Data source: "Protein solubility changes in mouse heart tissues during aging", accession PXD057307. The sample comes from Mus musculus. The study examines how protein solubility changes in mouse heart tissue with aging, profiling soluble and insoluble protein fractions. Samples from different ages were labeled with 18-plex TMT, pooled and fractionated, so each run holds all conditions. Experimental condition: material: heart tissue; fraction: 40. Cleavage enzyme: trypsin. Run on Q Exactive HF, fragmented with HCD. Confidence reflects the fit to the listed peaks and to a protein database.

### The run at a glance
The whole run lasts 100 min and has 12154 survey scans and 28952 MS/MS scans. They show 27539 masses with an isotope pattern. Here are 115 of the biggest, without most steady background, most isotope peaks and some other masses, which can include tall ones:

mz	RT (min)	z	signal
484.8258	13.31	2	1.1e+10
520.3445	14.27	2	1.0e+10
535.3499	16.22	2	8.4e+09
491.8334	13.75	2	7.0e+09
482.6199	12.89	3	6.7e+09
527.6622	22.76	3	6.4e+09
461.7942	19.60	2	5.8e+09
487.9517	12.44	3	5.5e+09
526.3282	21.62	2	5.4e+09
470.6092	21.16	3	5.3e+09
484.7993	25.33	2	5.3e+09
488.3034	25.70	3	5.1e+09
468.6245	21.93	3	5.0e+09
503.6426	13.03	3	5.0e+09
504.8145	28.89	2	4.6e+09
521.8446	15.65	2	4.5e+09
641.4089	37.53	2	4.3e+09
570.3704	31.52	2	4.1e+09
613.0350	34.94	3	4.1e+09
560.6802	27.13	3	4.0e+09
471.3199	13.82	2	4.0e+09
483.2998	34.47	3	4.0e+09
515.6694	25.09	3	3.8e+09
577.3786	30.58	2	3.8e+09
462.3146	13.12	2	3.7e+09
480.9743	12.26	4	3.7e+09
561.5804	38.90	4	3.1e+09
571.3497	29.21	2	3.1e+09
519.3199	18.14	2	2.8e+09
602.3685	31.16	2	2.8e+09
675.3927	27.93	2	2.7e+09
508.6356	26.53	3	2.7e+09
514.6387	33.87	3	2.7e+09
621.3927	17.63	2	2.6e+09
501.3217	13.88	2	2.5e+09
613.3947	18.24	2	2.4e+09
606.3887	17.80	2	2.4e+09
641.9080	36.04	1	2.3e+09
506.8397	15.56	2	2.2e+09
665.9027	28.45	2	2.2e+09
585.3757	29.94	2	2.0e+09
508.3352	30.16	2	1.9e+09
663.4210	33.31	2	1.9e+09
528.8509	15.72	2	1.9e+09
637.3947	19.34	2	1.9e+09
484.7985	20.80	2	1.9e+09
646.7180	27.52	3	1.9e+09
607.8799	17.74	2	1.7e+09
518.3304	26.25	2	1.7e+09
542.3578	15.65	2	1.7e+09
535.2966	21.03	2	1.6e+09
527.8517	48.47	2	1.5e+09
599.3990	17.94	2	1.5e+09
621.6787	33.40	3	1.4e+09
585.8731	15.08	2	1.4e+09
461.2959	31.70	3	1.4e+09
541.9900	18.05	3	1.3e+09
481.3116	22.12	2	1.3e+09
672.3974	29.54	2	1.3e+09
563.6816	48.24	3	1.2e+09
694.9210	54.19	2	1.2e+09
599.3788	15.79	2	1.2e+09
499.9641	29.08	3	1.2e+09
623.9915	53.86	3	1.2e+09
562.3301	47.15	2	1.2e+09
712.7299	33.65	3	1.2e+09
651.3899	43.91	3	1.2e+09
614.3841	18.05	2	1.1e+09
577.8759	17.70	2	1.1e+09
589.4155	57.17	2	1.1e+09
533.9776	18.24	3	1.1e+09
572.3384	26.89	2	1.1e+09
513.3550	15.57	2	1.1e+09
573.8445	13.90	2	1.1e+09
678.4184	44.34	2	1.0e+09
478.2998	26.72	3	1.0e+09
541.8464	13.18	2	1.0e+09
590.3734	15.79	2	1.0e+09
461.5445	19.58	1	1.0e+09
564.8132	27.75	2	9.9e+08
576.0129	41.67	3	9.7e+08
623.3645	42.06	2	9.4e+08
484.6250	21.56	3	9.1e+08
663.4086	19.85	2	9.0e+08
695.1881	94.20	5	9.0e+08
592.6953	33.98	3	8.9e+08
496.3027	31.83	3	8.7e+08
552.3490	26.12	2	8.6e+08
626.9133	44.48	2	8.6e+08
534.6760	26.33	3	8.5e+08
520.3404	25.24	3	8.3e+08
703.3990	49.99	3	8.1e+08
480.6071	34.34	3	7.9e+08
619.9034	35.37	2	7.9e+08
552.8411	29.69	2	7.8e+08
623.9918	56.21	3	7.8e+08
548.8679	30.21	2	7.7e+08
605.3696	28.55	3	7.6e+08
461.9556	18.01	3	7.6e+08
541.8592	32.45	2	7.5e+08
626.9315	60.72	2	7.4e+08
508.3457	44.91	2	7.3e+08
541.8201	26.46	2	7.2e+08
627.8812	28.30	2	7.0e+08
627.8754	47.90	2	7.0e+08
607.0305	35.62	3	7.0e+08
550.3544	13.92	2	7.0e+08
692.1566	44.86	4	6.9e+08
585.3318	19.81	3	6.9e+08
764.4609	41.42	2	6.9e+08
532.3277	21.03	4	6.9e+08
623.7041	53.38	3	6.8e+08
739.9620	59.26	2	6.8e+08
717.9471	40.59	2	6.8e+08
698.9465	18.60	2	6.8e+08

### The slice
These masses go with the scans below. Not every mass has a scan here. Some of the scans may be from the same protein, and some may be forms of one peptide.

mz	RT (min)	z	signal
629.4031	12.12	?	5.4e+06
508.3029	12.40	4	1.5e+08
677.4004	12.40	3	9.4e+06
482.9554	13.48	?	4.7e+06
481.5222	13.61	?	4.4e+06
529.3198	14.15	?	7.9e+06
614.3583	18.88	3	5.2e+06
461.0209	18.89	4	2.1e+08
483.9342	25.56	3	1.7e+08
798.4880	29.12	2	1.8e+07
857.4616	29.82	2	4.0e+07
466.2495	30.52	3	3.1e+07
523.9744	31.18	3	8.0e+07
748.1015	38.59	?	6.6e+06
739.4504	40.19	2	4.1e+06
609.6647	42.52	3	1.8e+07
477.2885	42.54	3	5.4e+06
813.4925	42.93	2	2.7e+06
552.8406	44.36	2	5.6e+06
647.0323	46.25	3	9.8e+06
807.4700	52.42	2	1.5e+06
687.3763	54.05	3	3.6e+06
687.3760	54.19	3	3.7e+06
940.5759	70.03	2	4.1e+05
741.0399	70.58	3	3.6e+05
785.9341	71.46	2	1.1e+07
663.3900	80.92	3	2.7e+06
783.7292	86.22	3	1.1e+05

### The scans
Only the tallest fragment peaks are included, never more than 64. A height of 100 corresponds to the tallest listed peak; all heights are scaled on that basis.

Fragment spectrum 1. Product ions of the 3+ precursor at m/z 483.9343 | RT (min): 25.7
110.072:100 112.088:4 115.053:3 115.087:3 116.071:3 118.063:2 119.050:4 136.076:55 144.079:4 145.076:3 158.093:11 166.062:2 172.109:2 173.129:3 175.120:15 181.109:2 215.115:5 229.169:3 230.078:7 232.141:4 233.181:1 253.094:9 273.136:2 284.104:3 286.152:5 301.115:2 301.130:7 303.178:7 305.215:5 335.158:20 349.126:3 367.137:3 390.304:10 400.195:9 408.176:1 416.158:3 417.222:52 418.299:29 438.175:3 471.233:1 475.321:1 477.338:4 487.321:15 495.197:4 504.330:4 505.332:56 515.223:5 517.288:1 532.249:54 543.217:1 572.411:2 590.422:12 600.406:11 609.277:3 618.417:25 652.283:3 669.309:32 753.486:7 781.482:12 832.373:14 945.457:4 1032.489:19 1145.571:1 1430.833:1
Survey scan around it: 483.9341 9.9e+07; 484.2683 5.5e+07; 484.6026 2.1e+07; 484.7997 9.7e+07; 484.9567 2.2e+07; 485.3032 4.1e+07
Best hit: (+304.21)-ISLYHDNAGR (high, 99%)
Source protein: Myotilin (Myot, Q9JIF9)
Fragment annotation:
110.072,Imm-H
505.332,b2
136.076,Imm-Y
532.249,y5
417.222,y4
669.309,y6
418.299,b1
618.417,b3
335.158,y6++
1032.489,y9
175.120,y1
487.321,b2-H2O
832.373,y7
781.482,b4
590.422,a3
158.093,y1-NH3
600.406,b3-H2O
390.304,a1
400.195,y4-NH3
253.094,internal HD
301.130,internal YH
753.486,a4
230.078,internal DN
303.178,y3
215.115,y2-NH3
305.215,tag ion
286.152,y3-NH3
515.223,y5-NH3
112.088,Imm-R-NH3
945.457,y8
477.338,a2
232.141,y2
416.158,internal YHD
652.283,y6-NH3
367.137,internal HDN
438.175,internal HDNA
273.136,internal YH-CO
301.115,internal DNA
408.176,y7-NH3++
517.288,b6++

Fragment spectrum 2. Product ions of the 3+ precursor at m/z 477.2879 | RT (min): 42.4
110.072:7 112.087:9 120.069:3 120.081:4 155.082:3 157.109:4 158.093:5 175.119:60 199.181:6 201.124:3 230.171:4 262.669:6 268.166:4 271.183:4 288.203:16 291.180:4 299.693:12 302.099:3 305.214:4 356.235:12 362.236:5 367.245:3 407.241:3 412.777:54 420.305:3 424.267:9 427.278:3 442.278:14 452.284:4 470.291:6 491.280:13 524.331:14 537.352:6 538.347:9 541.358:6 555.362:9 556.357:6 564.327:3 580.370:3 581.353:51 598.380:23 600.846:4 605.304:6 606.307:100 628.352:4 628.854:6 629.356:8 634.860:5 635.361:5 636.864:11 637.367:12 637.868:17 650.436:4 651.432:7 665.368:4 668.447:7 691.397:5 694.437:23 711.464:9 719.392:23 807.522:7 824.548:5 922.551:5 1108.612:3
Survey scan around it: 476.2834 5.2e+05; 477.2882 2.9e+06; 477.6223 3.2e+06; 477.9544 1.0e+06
Best hit: (+304.21)-GEDILGPLRR (high, 99%)
Source protein: Methionine--tRNA ligase, cytoplasmic (Mars1, Q68FL6)
Fragment annotation:
606.307,b3
175.119,y1
412.777,y7++
581.353,y5-NH3
694.437,y6-NH3
719.392,b4
598.380,y5
524.331,y4-NH3
491.280,b2
299.693,y5++
356.235,y6++
424.267,internal GPLR
711.464,y6
112.087,Imm-R-NH3
807.522,y7-NH3
541.358,y4
470.291,y8++
262.669,y4-NH3++
158.093,y1-NH3
362.236,b1
824.548,y7
922.551,y8-NH3
691.397,a4
291.180,y5-NH3++
271.183,y4++
157.109,y1-H2O
268.166,internal LGP
305.214,tag ion
367.245,internal PLR
427.278,y3-NH3
155.082,internal GP

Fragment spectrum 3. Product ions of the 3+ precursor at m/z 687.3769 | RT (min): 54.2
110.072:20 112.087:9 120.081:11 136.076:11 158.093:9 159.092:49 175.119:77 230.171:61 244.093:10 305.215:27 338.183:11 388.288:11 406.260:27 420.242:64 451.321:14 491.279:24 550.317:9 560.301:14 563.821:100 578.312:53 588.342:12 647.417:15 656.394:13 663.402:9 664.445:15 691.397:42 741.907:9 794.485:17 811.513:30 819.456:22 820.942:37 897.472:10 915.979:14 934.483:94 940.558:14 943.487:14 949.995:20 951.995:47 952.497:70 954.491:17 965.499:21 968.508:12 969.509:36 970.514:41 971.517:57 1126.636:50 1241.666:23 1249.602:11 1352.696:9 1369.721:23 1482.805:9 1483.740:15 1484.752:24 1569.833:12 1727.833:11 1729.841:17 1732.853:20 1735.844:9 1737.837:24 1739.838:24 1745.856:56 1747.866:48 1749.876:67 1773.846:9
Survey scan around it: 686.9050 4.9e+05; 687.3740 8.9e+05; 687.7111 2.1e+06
Best hit: (+304.21)-DASLQDWEFGK(+304.21)R (high, 99%)
Source protein: 182 kDa tankyrase-1-binding protein (Tnks1bp1, P58871)
Fragment annotation:
563.821,y6++
934.483,b6
175.119,y1
420.242,b1
578.312,b3
1126.636,y6
159.092,Imm-W
691.397,b4
820.942,y11++
811.513,y4
406.260,y4++
305.215,tag ion
491.279,b2
1241.666,y7
1369.721,y8
819.456,b5
794.485,y4-NH3
647.417,y3-NH3
664.445,y3
940.558,y5
560.301,b3-H2O
1569.833,y10
120.081,Imm-F
1249.602,b8
244.093,internal QD
158.093,y1-NH3
112.087,Imm-R-NH3
663.402,a4
1482.805,y9
550.317,a3
741.907,y9++
1352.696,y8-NH3

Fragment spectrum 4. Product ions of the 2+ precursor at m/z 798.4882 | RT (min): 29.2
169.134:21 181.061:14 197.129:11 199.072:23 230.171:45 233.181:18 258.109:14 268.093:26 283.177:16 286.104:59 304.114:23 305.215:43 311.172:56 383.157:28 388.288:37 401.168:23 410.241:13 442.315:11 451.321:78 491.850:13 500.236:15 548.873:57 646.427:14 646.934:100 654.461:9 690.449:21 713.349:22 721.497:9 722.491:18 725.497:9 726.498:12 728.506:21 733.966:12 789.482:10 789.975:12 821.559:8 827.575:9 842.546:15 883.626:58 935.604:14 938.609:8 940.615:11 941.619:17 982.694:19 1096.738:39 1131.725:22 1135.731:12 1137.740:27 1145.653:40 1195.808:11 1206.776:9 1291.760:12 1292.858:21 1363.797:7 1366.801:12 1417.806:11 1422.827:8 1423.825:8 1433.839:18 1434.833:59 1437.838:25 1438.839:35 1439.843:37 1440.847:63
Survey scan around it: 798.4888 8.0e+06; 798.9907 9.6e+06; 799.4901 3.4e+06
Best hit: (+42.01)-SSSPVNVK(+304.21)K(+304.21) (high, 99%)
Source protein: Heterogeneous nuclear ribonucleoprotein U (Hnrnpu, Q8VEK3)
Fragment annotation:
646.934,y6++
451.321,y1
286.104,b3-H2O
883.626,y2
548.873,y4++
311.172,internal PVN
305.215,tag ion
1145.653,b8
1096.738,y4
383.157,b4-H2O
199.072,b2-H2O
401.168,b4
304.114,b3
713.349,b7
690.449,y7++
1292.858,y6
169.134,internal PV-CO
982.694,y3
842.546,internal PVNVK(+304.21)
500.236,b5
646.427,internal NVK(+304.21)
410.241,internal PVNV
733.966,y8++
789.975,precursor-NH3++
1195.808,y5
197.129,internal PV
789.482,precursor-H2O++

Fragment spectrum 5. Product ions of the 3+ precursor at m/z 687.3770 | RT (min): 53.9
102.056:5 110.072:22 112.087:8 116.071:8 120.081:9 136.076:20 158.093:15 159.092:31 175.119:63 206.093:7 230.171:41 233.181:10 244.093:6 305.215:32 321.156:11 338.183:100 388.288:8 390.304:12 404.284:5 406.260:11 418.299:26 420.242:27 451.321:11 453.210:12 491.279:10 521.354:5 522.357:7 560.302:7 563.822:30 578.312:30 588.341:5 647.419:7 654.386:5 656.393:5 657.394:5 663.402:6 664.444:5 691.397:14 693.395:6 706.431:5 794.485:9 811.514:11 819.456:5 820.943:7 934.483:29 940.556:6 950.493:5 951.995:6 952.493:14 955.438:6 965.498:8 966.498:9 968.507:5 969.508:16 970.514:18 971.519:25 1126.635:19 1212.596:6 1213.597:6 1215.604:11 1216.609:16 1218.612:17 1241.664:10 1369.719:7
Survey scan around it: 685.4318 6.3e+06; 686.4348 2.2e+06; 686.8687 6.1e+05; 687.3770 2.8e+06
The same precursor as scan 3 and at about the same time. Shared peaks include scan 3's y4, y4++, y5, y6, y6++, y7, y8 and y11++.
Best hit: (+304.21)-DASLQDWEFGK(+304.21)R (high, 99%)
Source protein: 182 kDa tankyrase-1-binding protein (Tnks1bp1, P58871)
Fragment annotation:
175.119,y1
305.215,tag ion
159.092,Imm-W
563.822,y6++
578.312,b3
934.483,b6
420.242,b1
1126.635,y6
158.093,y1-NH3
691.397,b4
811.514,y4
406.260,y4++
1241.664,y7
491.279,b2
794.485,y4-NH3
120.081,Imm-F
112.087,Imm-R-NH3
560.302,b3-H2O
647.419,y3-NH3
820.943,y11++
1369.719,y8
940.556,y5
663.402,a4
819.456,b5
102.056,Imm-E
664.444,y3

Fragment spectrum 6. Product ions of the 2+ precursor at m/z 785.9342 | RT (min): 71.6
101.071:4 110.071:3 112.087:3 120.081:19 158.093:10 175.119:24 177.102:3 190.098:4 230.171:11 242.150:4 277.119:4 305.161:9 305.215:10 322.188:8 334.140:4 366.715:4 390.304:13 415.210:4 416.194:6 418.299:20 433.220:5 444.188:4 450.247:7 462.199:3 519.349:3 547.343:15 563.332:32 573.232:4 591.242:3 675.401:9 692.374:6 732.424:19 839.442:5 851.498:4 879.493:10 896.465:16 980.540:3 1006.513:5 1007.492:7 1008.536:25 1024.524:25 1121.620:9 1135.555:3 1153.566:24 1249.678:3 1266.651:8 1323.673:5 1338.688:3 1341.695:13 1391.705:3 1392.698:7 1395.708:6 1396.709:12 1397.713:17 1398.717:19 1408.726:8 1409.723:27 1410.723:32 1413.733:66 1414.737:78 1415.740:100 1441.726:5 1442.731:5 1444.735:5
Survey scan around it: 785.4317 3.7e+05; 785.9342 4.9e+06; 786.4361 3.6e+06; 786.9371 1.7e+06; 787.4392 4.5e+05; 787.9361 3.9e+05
Best hit: (+304.21)-LEQGFELQFR (high, 99%)
Source protein: Glycogen debranching enzyme (Agl, F8VPN4)
Fragment annotation:
563.332,y4
1024.524,y8
1008.536,b6
175.119,y1
1153.566,y9
418.299,b1
732.424,b4
120.081,Imm-F
896.465,y7
547.343,b2
390.304,a1
879.493,b5
305.215,tag ion
158.093,y1-NH3
1121.620,b7
305.161,y2-NH3
675.401,b3
322.188,y2
450.247,y3
1007.492,y8-NH3
692.374,y5
433.220,y3-NH3
1006.513,y8-H2O
839.442,y6
334.140,internal GFE
851.498,a5
101.071,Imm-Q
1135.555,y9-H2O
1249.678,b8
462.199,internal EQGF
519.349,a2
980.540,a6
112.087,Imm-R-NH3

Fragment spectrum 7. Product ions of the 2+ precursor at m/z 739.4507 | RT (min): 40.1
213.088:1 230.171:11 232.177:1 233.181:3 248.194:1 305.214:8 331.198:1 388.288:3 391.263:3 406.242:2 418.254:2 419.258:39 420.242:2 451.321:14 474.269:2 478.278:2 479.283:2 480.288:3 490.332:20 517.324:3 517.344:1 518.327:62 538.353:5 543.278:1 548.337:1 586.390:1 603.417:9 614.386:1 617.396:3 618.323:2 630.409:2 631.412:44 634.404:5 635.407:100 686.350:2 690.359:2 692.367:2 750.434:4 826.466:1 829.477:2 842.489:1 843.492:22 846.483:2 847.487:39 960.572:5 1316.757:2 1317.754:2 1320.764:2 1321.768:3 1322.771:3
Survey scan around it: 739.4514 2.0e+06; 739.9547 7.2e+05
Best hit: (+304.21)-NVIPDPSK(+304.21) (high, 99%)
Source protein: N(4)-(beta-N-acetylglucosaminyl)-L-asparaginase (Aga, Q64191)
Fragment annotation:
635.407,y3
518.327,b2
631.412,b3
847.487,y5
419.258,b1
843.492,b5
490.332,a2
451.321,y1
603.417,a3
305.214,tag ion
538.353,y2
960.572,y6
750.434,y4
617.396,y3-H2O
391.263,a1
829.477,y5-H2O
213.088,internal PD
614.386,b3-NH3
826.466,b5-NH3

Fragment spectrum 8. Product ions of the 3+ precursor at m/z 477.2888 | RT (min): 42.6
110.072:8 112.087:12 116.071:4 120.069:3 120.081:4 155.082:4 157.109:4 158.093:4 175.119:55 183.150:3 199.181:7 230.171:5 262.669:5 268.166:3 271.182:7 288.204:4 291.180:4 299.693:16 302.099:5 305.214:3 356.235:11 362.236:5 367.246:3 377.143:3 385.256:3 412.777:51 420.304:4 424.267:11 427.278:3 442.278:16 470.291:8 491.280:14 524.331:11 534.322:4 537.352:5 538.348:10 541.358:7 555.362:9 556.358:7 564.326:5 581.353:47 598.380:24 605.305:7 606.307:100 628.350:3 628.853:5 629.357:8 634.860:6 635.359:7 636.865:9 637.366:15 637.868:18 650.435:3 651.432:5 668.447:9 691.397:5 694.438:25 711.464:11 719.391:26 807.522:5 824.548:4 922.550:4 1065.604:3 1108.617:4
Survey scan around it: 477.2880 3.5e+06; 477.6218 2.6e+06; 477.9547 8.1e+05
The same precursor as scan 2 and at about the same time. The peaks in common include that scan's y4++, y5, y5++, y6, y6++, y7, y7++ and y8++.
Best hit: (+304.21)-GEDILGPLRR (high, 99%)
Source protein: Methionine--tRNA ligase, cytoplasmic (Mars1, Q68FL6)
Fragment annotation:
606.307,b3
175.119,y1
412.777,y7++
581.353,y5-NH3
719.391,b4
694.438,y6-NH3
598.380,y5
299.693,y5++
491.280,b2
112.087,Imm-R-NH3
524.331,y4-NH3
711.464,y6
356.235,y6++
424.267,internal GPLR
470.291,y8++
271.182,y4++
541.358,y4
262.669,y4-NH3++
362.236,b1
691.397,a4
807.522,y7-NH3
824.548,y7
922.550,y8-NH3
155.082,internal GP
158.093,y1-NH3
291.180,y5-NH3++
157.109,y1-H2O
305.214,tag ion
427.278,y3-NH3
367.246,internal PLR
268.166,internal LGP

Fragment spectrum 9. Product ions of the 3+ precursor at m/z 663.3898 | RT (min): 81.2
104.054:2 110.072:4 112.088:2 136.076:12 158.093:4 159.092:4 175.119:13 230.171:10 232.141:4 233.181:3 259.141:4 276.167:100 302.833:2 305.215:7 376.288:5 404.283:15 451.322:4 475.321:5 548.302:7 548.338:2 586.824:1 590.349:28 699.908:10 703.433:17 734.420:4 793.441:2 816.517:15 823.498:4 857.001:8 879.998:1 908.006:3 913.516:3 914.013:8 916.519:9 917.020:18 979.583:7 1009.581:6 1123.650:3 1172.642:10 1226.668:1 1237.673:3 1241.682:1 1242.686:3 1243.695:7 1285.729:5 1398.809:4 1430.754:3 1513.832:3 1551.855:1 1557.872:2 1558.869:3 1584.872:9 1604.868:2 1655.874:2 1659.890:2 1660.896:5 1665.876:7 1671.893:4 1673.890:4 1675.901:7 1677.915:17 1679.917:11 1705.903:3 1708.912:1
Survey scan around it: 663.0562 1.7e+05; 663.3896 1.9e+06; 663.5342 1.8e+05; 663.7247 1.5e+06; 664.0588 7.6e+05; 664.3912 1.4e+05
Best hit: (+304.21)-VADLLYWK(+304.21)DTR (high, 99%)
Source protein: Reticulon-2 (Rtn2, O70622)
Fragment annotation:
276.167,y2
590.349,b3
703.433,b4
816.517,b5
404.283,b1
175.119,y1
136.076,Imm-Y
1172.642,y6
699.908,y8++
1584.872,y10
857.001,b9++
305.215,tag ion
979.583,b6
1009.581,y5
376.288,a1
475.321,b2
1285.729,y7
1398.809,y8
734.420,internal WK(+304.21)D
159.092,Imm-W
158.093,y1-NH3
259.141,y2-NH3
823.498,y4
1513.832,y9
548.338,internal K(+304.21)D
112.088,Imm-R-NH3
586.824,y6++

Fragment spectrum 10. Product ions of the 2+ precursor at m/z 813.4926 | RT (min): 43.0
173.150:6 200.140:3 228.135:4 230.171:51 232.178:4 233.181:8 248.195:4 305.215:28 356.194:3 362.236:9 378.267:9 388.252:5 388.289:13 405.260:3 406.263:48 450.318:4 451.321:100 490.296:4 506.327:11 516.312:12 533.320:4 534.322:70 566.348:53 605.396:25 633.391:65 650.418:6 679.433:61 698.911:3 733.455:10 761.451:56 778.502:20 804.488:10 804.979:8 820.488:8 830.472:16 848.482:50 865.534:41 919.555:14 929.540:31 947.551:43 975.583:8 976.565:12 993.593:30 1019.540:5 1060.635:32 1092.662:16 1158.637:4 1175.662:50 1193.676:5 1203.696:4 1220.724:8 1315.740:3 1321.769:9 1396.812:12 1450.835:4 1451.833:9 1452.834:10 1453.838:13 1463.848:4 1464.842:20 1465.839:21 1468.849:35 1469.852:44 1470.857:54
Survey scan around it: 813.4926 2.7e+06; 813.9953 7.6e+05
Best hit: (+304.21)-TQVQSVIDK(+304.21) (high, 99%)
Source protein: Apolipoprotein A-I (Apoa1, Q00623)
Fragment annotation:
451.321,y1
534.322,b2
633.391,b3
679.433,y3
761.451,b4
566.348,y2
848.482,b5
1175.662,b8
406.263,b1
947.551,b6
865.534,y5
1060.635,b7
929.540,b6-H2O
993.593,y6
305.215,tag ion
605.396,a3
778.502,y4
830.472,b5-H2O
1092.662,y7
919.555,a6
976.565,y6-NH3
516.312,b2-H2O
506.327,a2
733.455,a4
804.488,precursor-H2O++
378.267,a1
1220.724,y8
804.979,precursor-NH3++
975.583,y6-H2O
820.488,a5
1203.696,y8-NH3
228.135,internal QV
1158.637,b8-NH3
356.194,internal QVQ
200.140,internal QV-CO

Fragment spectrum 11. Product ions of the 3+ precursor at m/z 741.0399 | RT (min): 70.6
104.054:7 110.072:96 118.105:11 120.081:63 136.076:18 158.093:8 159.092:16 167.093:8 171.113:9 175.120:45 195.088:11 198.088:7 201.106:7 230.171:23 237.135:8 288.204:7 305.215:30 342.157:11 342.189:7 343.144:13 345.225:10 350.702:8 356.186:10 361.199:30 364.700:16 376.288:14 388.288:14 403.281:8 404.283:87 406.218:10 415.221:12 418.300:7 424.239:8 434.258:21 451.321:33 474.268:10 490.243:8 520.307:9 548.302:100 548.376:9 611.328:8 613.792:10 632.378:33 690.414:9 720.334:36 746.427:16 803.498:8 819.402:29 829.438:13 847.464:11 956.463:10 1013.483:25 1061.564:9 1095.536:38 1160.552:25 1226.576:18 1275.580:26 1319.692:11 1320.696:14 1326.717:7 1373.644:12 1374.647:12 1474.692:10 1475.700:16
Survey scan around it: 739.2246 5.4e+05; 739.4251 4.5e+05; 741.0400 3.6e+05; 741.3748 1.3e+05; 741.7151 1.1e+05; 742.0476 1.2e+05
Best hit: (+304.21)-VPMNTVDFGHVTEEWR (high, 99%)
Source protein: Synaptotagmin-1 (Syt1, P46096)
Fragment annotation:
110.072,Imm-H
404.283,b1
120.081,Imm-F
175.120,y1
720.334,y5
632.378,b3
361.199,y2
305.215,tag ion
819.402,y6
1275.580,y10
1160.552,y9
1013.483,y8
1475.700,y12
159.092,Imm-W
746.427,b4
376.288,a1
343.144,internal PMN
1374.647,y11
847.464,b5
342.157,internal FGH
195.088,internal GH
956.463,y7
1061.564,b7
490.243,y3
167.093,internal GH-CO
237.135,internal HV
158.093,y1-NH3
104.054,Imm-M

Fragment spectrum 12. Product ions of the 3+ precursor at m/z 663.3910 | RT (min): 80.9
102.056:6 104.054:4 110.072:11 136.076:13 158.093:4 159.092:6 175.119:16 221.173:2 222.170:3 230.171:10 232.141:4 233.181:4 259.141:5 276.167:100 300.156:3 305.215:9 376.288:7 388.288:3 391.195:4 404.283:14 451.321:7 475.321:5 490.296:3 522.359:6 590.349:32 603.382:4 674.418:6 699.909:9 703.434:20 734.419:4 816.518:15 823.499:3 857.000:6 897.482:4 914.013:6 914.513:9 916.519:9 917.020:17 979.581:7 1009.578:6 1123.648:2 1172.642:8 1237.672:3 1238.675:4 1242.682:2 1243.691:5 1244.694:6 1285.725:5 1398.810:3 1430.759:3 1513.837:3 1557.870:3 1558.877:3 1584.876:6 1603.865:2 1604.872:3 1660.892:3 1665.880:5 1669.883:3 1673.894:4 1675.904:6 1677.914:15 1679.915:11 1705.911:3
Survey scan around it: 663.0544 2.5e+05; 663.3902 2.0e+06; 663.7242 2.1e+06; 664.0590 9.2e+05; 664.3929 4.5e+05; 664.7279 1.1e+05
Same precursor as scan 9 and at about the same time. The peaks in common include scan 9's y4, y5, y6, y7, y8, y8++, y9 and y10.
Best hit: (+304.21)-VADLLYWK(+304.21)DTR (high, 99%)
Source protein: Reticulon-2 (Rtn2, O70622)
Fragment annotation:
276.167,y2
590.349,b3
703.434,b4
175.119,y1
816.518,b5
404.283,b1
136.076,Imm-Y
305.215,tag ion
699.909,y8++
1172.642,y6
376.288,a1
979.581,b6
1584.876,y10
857.000,b9++
1009.578,y5
159.092,Imm-W
1285.725,y7
259.141,y2-NH3
475.321,b2
897.482,internal YWK(+304.21)D
158.093,y1-NH3
734.419,internal WK(+304.21)D
391.195,y3
1398.810,y8
823.499,y4
300.156,internal ADL
1513.837,y9

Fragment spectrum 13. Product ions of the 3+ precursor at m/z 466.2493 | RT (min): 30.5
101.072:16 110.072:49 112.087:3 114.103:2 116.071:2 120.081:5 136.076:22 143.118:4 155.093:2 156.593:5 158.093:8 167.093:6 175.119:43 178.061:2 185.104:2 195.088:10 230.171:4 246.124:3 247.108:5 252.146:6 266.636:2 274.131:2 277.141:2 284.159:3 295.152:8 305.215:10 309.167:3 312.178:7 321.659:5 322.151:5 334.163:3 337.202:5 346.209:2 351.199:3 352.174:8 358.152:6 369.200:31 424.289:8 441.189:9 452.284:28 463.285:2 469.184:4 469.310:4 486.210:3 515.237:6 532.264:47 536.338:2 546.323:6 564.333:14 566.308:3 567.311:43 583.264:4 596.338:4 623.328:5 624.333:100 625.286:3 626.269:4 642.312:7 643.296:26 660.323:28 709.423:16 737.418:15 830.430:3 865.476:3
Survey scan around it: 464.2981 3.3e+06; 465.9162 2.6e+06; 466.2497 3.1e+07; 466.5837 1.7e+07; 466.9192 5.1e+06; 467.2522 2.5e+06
Best hit: (+304.21)-FDGLQYGHR (high, 99%)
Source protein: Glutamyl-tRNA(Gln) amidotransferase subunit A, mitochondrial (Qrsl1, Q9CZN8)
Fragment annotation:
624.333,b3
110.072,Imm-H
532.264,y4
567.311,b2
175.119,y1
369.200,y3
452.284,b1
660.323,y5
643.296,y5-NH3
136.076,Imm-Y
101.072,Imm-Q
709.423,a4
737.418,b4
195.088,internal GH
305.215,tag ion
158.093,y1-NH3
424.289,a1
352.174,y3-NH3
295.152,y2-NH3
312.178,y2
515.237,y4-NH3
358.152,internal YGH
167.093,internal GH-CO
322.151,y5-NH3++
120.081,Imm-F
156.593,y2++
596.338,a3
486.210,internal QYGH
112.087,Imm-R-NH3
830.430,y7
865.476,b5
266.636,y4++
185.104,y3++

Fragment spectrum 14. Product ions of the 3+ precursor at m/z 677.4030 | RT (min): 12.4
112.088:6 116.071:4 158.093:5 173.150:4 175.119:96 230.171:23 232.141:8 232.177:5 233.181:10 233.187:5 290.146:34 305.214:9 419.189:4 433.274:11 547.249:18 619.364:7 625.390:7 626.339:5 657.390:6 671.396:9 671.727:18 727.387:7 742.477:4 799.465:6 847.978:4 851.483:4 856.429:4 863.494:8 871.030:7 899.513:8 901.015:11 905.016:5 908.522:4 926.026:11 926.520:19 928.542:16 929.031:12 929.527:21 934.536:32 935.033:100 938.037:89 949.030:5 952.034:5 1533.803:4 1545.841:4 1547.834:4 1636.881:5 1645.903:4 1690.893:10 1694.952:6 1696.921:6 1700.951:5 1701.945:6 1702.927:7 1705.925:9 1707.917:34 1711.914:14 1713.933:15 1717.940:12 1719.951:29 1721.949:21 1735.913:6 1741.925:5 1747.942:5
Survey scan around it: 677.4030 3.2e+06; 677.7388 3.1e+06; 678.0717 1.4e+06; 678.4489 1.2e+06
Best hit: (+304.21)-QGK(+304.21)K(+304.21)EQEDR (high, 99%)
Source protein: Junctin (junctin, Q9EQ68)
Fragment annotation:
175.119,y1
290.146,y2
547.249,y4
671.727,precursor-NH3+++
928.542,b8++
433.274,b1
671.396,precursor-H2O+++
305.214,tag ion
871.030,b7++
799.465,y8++
112.088,Imm-R-NH3
158.093,y1-NH3
419.189,y3
742.477,b5++

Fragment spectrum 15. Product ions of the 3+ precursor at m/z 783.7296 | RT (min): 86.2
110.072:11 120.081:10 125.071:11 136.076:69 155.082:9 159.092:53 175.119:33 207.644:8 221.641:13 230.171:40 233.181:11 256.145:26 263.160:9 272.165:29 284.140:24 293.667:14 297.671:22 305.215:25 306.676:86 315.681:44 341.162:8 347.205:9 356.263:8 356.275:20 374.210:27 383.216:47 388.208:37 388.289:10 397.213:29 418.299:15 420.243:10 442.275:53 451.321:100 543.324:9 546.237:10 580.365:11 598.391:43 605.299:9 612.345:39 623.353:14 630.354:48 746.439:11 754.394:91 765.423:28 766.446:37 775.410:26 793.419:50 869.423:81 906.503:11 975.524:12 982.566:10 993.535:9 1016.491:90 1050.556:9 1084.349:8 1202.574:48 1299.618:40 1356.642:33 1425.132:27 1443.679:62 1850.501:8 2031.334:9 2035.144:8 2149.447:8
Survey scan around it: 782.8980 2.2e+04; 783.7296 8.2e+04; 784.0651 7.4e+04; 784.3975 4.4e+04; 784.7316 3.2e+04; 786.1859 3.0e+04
Best hit: (+304.21)-HTSYISGPWFDMYLTAR (high, 99%)
Source protein: Carnitine O-palmitoyltransferase 2, mitochondrial (Cpt2, P52825)
Fragment annotation:
754.394,y6
1016.491,y8
306.676,b3-H2O++
869.423,y7
136.076,Imm-Y
1443.679,y12
442.275,b1
159.092,Imm-W
793.419,b4
630.354,b3
1202.574,y9
315.681,b3++
1299.618,y10
612.345,b3-H2O
388.208,b4-H2O++
1356.642,y11
175.119,y1
272.165,b2++
397.213,b4++
765.423,a4
256.145,internal PW-CO
775.410,b4-H2O
305.215,tag ion
284.140,internal PW
623.353,y5
221.641,b1++
975.524,b6-H2O
110.072,Imm-H
906.503,b5
120.081,Imm-F
546.237,internal PWFD
993.535,b6
1050.556,b7
155.082,internal GP
263.160,b2-H2O++
347.205,y3
543.324,b2
341.162,internal GPW

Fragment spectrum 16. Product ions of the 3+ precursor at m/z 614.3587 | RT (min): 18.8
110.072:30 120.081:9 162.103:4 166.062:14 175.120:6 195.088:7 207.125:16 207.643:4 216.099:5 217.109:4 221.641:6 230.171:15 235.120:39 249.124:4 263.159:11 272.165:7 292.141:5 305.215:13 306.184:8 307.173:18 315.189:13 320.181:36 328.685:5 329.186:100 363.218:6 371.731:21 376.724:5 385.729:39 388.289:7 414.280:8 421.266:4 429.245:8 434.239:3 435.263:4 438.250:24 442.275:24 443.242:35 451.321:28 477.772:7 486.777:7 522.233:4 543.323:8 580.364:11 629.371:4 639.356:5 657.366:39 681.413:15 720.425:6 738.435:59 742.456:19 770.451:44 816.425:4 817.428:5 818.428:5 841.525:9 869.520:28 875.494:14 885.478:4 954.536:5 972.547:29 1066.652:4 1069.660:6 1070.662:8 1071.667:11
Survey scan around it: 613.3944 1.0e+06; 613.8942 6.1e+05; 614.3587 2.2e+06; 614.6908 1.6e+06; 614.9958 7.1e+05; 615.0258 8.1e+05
Best hit: (+304.21)-HTNLVPHGTEK(+304.21) (high, 99%)
Source protein: Murinoglobulin-1 (Mug1, P28665)
Fragment annotation:
329.186,b3++
738.435,y4
770.451,b4
235.120,internal PH
657.366,b3
385.729,b4++
320.181,b3-H2O++
110.072,Imm-H
972.547,y6
451.321,y1
869.520,b5
438.250,y5++
442.275,b1
742.456,a4
207.125,internal PH-CO
681.413,y3
875.494,y5
305.215,tag ion
580.364,y2
263.159,b2-H2O++
841.525,a5
429.245,y5-H2O++
543.323,b2
414.280,a1
486.777,y6++
195.088,internal HG
272.165,b2++
477.772,y6-H2O++
720.425,y4-H2O
221.641,b1++
639.356,b3-H2O
216.099,internal TN
292.141,internal PHG
954.536,y6-H2O
376.724,b4-H2O++
629.371,a3
435.263,b5++
522.233,internal PHGTE

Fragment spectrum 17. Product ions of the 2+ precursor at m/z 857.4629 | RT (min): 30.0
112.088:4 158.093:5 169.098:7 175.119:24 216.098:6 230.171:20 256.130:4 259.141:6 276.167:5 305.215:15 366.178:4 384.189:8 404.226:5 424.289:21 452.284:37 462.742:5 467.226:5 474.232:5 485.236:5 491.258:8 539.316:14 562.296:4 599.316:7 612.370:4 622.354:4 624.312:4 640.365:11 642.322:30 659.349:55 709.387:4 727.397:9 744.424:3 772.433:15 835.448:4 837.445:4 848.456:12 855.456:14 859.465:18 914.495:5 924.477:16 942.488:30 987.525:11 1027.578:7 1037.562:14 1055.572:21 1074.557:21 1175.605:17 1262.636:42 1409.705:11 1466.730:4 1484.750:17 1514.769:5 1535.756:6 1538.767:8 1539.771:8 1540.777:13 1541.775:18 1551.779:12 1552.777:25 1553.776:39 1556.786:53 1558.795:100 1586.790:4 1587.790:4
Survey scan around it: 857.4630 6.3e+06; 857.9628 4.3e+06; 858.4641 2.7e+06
Best hit: (+304.21)-FSTSQSLPASQTR (high, 99%)
Source protein: Murinoglobulin-1 (Mug1, P28665)
Fragment annotation:
659.349,y6
1262.636,y12
452.284,b1
642.322,y6-NH3
942.488,b6
175.119,y1
1055.572,b7
424.289,a1
1074.557,y10
859.465,y8
1175.605,y11
924.477,b6-H2O
772.433,y7
305.215,tag ion
539.316,b2
855.456,b5
1037.562,b7-H2O
848.456,precursor-H2O++
987.525,y9
640.365,b3
727.397,b4
384.189,internal PASQ
491.258,y4
169.098,internal PA
1027.578,a7
259.141,y2-NH3
216.098,internal SQ
276.167,y2
474.232,y4-NH3
914.495,a6
485.236,internal PASQT
158.093,y1-NH3
404.226,y3
256.130,internal PAS
622.354,b3-H2O
837.445,b5-H2O
562.296,y5
112.088,Imm-R-NH3
709.387,b4-H2O
612.370,a3

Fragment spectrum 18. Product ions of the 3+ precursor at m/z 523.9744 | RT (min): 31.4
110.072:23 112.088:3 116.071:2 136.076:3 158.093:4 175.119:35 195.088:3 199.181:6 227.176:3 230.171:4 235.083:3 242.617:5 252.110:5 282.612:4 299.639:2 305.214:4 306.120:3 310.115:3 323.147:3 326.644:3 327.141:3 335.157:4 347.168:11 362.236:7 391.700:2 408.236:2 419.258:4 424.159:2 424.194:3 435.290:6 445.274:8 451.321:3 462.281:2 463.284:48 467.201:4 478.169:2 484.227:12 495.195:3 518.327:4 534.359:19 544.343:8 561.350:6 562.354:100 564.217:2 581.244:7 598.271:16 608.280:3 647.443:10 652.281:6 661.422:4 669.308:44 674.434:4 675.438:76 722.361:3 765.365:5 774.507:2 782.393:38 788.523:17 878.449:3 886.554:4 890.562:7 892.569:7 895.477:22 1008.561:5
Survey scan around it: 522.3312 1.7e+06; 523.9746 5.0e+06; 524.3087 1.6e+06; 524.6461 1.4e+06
Best hit: (+304.21)-GTVIIIANHGDR (high, 99%)
Source protein: UTP--glucose-1-phosphate uridylyltransferase (Ugp2, Q91ZJ5)
Fragment annotation:
562.354,b3
675.438,b4
463.284,b2
669.308,y6
782.393,y7
175.119,y1
110.072,Imm-H
895.477,y8
534.359,a3
788.523,b5
598.271,y5
484.227,y4
347.168,y3
647.443,a4
544.343,b3-H2O
445.274,b2-H2O
581.244,y5-NH3
362.236,b1
199.181,internal II-CO
435.290,a2
652.281,y6-NH3
765.365,y7-NH3
252.110,internal NH
242.617,y4++
1008.561,y9
467.201,y4-NH3
158.093,y1-NH3
335.157,y6++
305.214,tag ion
323.147,internal ANH
112.088,Imm-R-NH3
195.088,internal HG
310.115,internal HGD
326.644,y6-NH3++
878.449,y8-NH3
227.176,internal II
391.700,y7++
299.639,y5++
424.159,internal NHGD

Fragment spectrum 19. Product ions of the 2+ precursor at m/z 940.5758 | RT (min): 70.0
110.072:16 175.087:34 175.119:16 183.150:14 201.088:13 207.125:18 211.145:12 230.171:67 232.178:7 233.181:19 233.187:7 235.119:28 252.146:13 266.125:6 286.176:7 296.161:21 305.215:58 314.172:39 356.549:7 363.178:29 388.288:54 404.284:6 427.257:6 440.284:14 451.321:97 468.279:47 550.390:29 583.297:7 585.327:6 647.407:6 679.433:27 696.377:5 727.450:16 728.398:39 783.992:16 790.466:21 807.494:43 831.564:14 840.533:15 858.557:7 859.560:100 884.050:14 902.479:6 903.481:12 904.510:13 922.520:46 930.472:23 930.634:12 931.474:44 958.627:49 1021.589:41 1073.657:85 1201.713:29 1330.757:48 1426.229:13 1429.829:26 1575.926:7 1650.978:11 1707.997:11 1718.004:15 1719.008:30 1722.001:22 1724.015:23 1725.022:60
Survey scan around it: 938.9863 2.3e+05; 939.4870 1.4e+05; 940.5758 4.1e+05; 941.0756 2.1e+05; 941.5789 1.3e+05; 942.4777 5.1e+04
Best hit: (+42.01)-ASLLK(+304.21)VDQEVK(+304.21) (high, 99%)
Source protein: Proteasome activator complex subunit 3 (Psme3, P61290)
Fragment annotation:
859.560,b5
451.321,y1
1073.657,b7
305.215,tag ion
958.627,b6
1330.757,b9
922.520,y5
807.494,y4
1021.589,y6
314.172,b3
1201.713,b8
550.390,y2
679.433,y3
1429.829,b10
790.466,y4-NH3
296.161,b3-H2O
727.450,y7++
783.992,y8++
840.533,y9++
884.050,y10++
831.564,a5
904.510,y5-H2O
201.088,b2
930.634,a6
286.176,a3
647.407,internal K(+304.21)VD
427.257,b4

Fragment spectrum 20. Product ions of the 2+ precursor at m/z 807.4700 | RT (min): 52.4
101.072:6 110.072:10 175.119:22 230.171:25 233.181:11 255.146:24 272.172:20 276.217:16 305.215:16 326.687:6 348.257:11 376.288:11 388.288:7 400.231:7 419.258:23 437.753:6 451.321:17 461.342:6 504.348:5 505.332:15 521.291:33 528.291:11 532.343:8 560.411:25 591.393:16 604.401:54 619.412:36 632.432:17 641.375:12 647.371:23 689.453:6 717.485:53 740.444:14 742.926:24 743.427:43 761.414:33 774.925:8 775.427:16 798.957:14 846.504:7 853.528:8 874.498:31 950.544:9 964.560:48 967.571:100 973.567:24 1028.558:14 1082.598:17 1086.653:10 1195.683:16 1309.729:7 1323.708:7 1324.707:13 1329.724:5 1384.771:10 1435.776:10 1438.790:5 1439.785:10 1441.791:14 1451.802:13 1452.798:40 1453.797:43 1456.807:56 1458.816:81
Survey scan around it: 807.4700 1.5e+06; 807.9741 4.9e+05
Best hit: (+304.21)-NLDNIVLQQPR (high, 99%)
Source protein: Exocyst complex component 6B (Exoc6b, A6H5Z3)
Fragment annotation:
967.571,y8
761.414,b4
874.498,b5
255.146,y2-NH3
973.567,b6
647.371,b3
419.258,b1
175.119,y1
272.172,y2
1082.598,y9
305.215,tag ion
1195.683,y10
798.957,precursor-NH3++
740.444,y6
641.375,y5
528.291,y4
1086.653,b7
950.544,y8-NH3
532.343,b2
853.528,y7
400.231,y3
846.504,a5
101.072,Imm-Q
504.348,a2

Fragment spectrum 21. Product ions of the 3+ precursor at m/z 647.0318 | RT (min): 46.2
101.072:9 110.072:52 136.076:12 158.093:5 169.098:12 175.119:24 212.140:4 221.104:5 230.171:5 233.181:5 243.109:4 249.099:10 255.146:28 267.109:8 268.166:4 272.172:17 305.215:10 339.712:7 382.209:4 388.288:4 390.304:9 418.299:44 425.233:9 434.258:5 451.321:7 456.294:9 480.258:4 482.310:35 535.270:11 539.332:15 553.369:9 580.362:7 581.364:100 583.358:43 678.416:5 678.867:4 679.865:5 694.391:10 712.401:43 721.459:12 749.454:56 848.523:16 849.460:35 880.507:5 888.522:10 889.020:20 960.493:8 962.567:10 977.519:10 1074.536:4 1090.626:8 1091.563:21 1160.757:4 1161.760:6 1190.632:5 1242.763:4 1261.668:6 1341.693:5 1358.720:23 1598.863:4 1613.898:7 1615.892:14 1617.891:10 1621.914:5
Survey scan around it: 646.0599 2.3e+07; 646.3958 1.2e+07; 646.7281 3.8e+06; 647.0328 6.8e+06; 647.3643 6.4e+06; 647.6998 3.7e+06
Best hit: (+304.21)-LYPAVNQHETPLPR (high, 99%)
Source protein: Ran-binding protein 10 (Ranbp10, Q6VN19)
Fragment annotation:
581.364,b2
749.454,b4
110.072,Imm-H
418.299,b1
712.401,y6
583.358,y5
849.460,y7
482.310,y4
255.146,y2-NH3
175.119,y1
1358.720,y12
1091.563,y9
272.172,y2
848.523,b5
136.076,Imm-Y
721.459,a4
169.098,internal PA
305.215,tag ion
694.391,y6-H2O
962.567,b6
977.519,y8
249.099,internal HE-H2O
390.304,a1
101.072,Imm-Q
553.369,a2
425.233,y7++
267.109,internal HE
1090.626,b7
960.493,y8-NH3
1261.668,y11
1190.632,y10
1341.693,y12-NH3
679.865,y12++
158.093,y1-NH3
678.416,b3
382.209,internal PAVN
1074.536,y9-NH3
268.166,internal PAV
678.867,b9++
480.258,y8-H2O++
243.109,internal NQ

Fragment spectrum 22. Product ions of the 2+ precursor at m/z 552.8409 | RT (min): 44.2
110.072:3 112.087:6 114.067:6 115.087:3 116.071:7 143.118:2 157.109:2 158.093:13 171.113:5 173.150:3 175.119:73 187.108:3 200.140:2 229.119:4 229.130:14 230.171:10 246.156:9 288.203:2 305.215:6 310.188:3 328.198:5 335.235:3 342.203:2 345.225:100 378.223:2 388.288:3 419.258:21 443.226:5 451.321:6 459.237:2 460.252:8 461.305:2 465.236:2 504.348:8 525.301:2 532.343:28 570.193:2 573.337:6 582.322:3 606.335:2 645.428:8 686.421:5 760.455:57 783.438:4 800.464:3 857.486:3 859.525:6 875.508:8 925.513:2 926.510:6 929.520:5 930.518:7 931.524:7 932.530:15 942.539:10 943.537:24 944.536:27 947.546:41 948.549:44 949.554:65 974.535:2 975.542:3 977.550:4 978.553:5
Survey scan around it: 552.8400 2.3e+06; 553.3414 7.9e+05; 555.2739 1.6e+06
Best hit: (+304.21)-NILDVAR (low, 50%); else (+304.21)-NLLDVAR (low, 50%)
The sequence fits with Ile and with Leu.
Source protein: Protein Jade-1 (Jade1, Q6ZPI0) (or a close relative)
Fragment annotation, taking the likeliest candidate:
345.225,y3
175.119,y1
760.455,b4
532.343,b2
419.258,b1
229.130,y2-NH3
158.093,y1-NH3
246.156,y2
460.252,y4
645.428,b3
504.348,a2
305.215,tag ion
112.087,Imm-R-NH3
573.337,y5
859.525,b5
443.226,y4-NH3
171.113,internal VA
328.198,y3-NH3
686.421,y6
229.119,internal LD
157.109,y1-H2O
143.118,internal VA-CO
342.203,internal ILD

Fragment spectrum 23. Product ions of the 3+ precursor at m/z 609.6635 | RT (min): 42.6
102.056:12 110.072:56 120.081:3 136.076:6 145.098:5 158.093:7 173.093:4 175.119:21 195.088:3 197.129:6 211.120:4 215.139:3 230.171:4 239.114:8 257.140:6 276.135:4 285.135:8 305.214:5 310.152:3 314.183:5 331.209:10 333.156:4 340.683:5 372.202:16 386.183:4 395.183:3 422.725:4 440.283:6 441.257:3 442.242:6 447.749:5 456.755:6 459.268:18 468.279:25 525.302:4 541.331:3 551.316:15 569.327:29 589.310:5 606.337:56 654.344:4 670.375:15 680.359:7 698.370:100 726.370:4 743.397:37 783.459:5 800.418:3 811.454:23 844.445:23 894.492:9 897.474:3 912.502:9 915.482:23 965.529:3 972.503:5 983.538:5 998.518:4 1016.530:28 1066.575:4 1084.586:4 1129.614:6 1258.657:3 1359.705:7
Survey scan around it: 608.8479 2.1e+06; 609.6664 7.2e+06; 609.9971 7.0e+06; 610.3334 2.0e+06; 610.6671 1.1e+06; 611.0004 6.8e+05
Best hit: (+304.21)-YTEITATHFQGVR (high, 99%)
Source protein: Glycogen debranching enzyme (Agl, F8VPN4)
Fragment annotation:
698.370,b3
606.337,y5
110.072,Imm-H
743.397,y6
569.327,b2
1016.530,y9
468.279,b1
844.445,y7
811.454,b4
915.482,y8
175.119,y1
459.268,y4
372.202,y6++
551.316,b2-H2O
670.375,a3
102.056,Imm-E
331.209,y3
912.502,b5
894.492,b5-H2O
239.114,internal TH
285.135,internal HF
680.359,y12++
158.093,y1-NH3
1359.705,y12
136.076,Imm-Y
1129.614,y10
257.140,internal HF-CO
440.283,a1
442.242,y4-NH3
197.129,internal IT-H2O
983.538,b6
305.214,tag ion
314.183,y3-NH3
783.459,a4
145.098,internal TA-CO
589.310,y5-NH3
1066.575,b7-H2O
422.725,y7++
333.156,internal FQG
276.135,internal FQ
726.370,y6-NH3
386.183,internal THF
998.518,y9-H2O
211.120,internal TH-CO
1084.586,b7
173.093,internal TA
1258.657,y11
120.081,Imm-F
897.474,y8-H2O
310.152,internal ATH
215.139,internal IT
965.529,b6-H2O
541.331,a2
441.257,y4-H2O

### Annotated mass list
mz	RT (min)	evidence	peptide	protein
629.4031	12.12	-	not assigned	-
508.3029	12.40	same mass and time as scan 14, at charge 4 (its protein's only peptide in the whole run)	(+304.21)-QGK(+304.21)K(+304.21)EQEDR	junctin (rests on one peptide)
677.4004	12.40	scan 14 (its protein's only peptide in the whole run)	(+304.21)-QGK(+304.21)K(+304.21)EQEDR	junctin (rests on one peptide)
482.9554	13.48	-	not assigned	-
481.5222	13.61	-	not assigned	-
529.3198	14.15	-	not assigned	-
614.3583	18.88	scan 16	(+304.21)-HTNLVPHGTEK(+304.21)	Mug1
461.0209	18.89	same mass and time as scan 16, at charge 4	(+304.21)-HTNLVPHGTEK(+304.21)	Mug1
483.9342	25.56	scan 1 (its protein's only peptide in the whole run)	(+304.21)-ISLYHDNAGR	Myot (rests on one peptide)
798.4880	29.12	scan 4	(+42.01)-SSSPVNVK(+304.21)K(+304.21)	Hnrnpu
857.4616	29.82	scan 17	(+304.21)-FSTSQSLPASQTR	Mug1
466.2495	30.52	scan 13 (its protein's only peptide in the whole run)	(+304.21)-FDGLQYGHR	Qrsl1 (rests on one peptide)
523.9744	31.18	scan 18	(+304.21)-GTVIIIANHGDR	Ugp2
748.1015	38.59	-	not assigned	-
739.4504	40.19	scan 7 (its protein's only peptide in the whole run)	(+304.21)-NVIPDPSK(+304.21)	Aga (rests on one peptide)
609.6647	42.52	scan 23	(+304.21)-YTEITATHFQGVR	Agl
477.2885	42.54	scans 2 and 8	(+304.21)-GEDILGPLRR	Mars1
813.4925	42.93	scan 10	(+304.21)-TQVQSVIDK(+304.21)	Apoa1
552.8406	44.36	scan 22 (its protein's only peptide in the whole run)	(+304.21)-NILDVAR (I or L uncertain)	Jade1 (or a close relative) (rests on one peptide)
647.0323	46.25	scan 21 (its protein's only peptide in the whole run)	(+304.21)-LYPAVNQHETPLPR	Ranbp10 (rests on one peptide)
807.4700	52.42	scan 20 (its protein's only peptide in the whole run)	(+304.21)-NLDNIVLQQPR	Exoc6b (rests on one peptide)
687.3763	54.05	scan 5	(+304.21)-DASLQDWEFGK(+304.21)R	Tnks1bp1
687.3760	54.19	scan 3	(+304.21)-DASLQDWEFGK(+304.21)R	Tnks1bp1
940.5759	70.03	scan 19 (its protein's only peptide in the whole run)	(+42.01)-ASLLK(+304.21)VDQEVK(+304.21)	Psme3 (rests on one peptide)
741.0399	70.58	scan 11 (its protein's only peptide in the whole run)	(+304.21)-VPMNTVDFGHVTEEWR	Syt1 (rests on one peptide)
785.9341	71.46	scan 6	(+304.21)-LEQGFELQFR	Agl
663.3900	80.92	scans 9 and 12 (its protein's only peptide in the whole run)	(+304.21)-VADLLYWK(+304.21)DTR	Rtn2 (rests on one peptide)
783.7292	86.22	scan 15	(+304.21)-HTSYISGPWFDMYLTAR	Cpt2

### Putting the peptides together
- Scans 6 and 23: 2 peptides of Glycogen debranching enzyme (Agl, F8VPN4). These scans cover residues 25-34 and 512-524 of its 1532 residues.
- Scans 16 and 17: 2 peptides of Murinoglobulin-1 (Mug1, P28665). These scans cover residues 564-576 and 645-655 of its 1476 residues.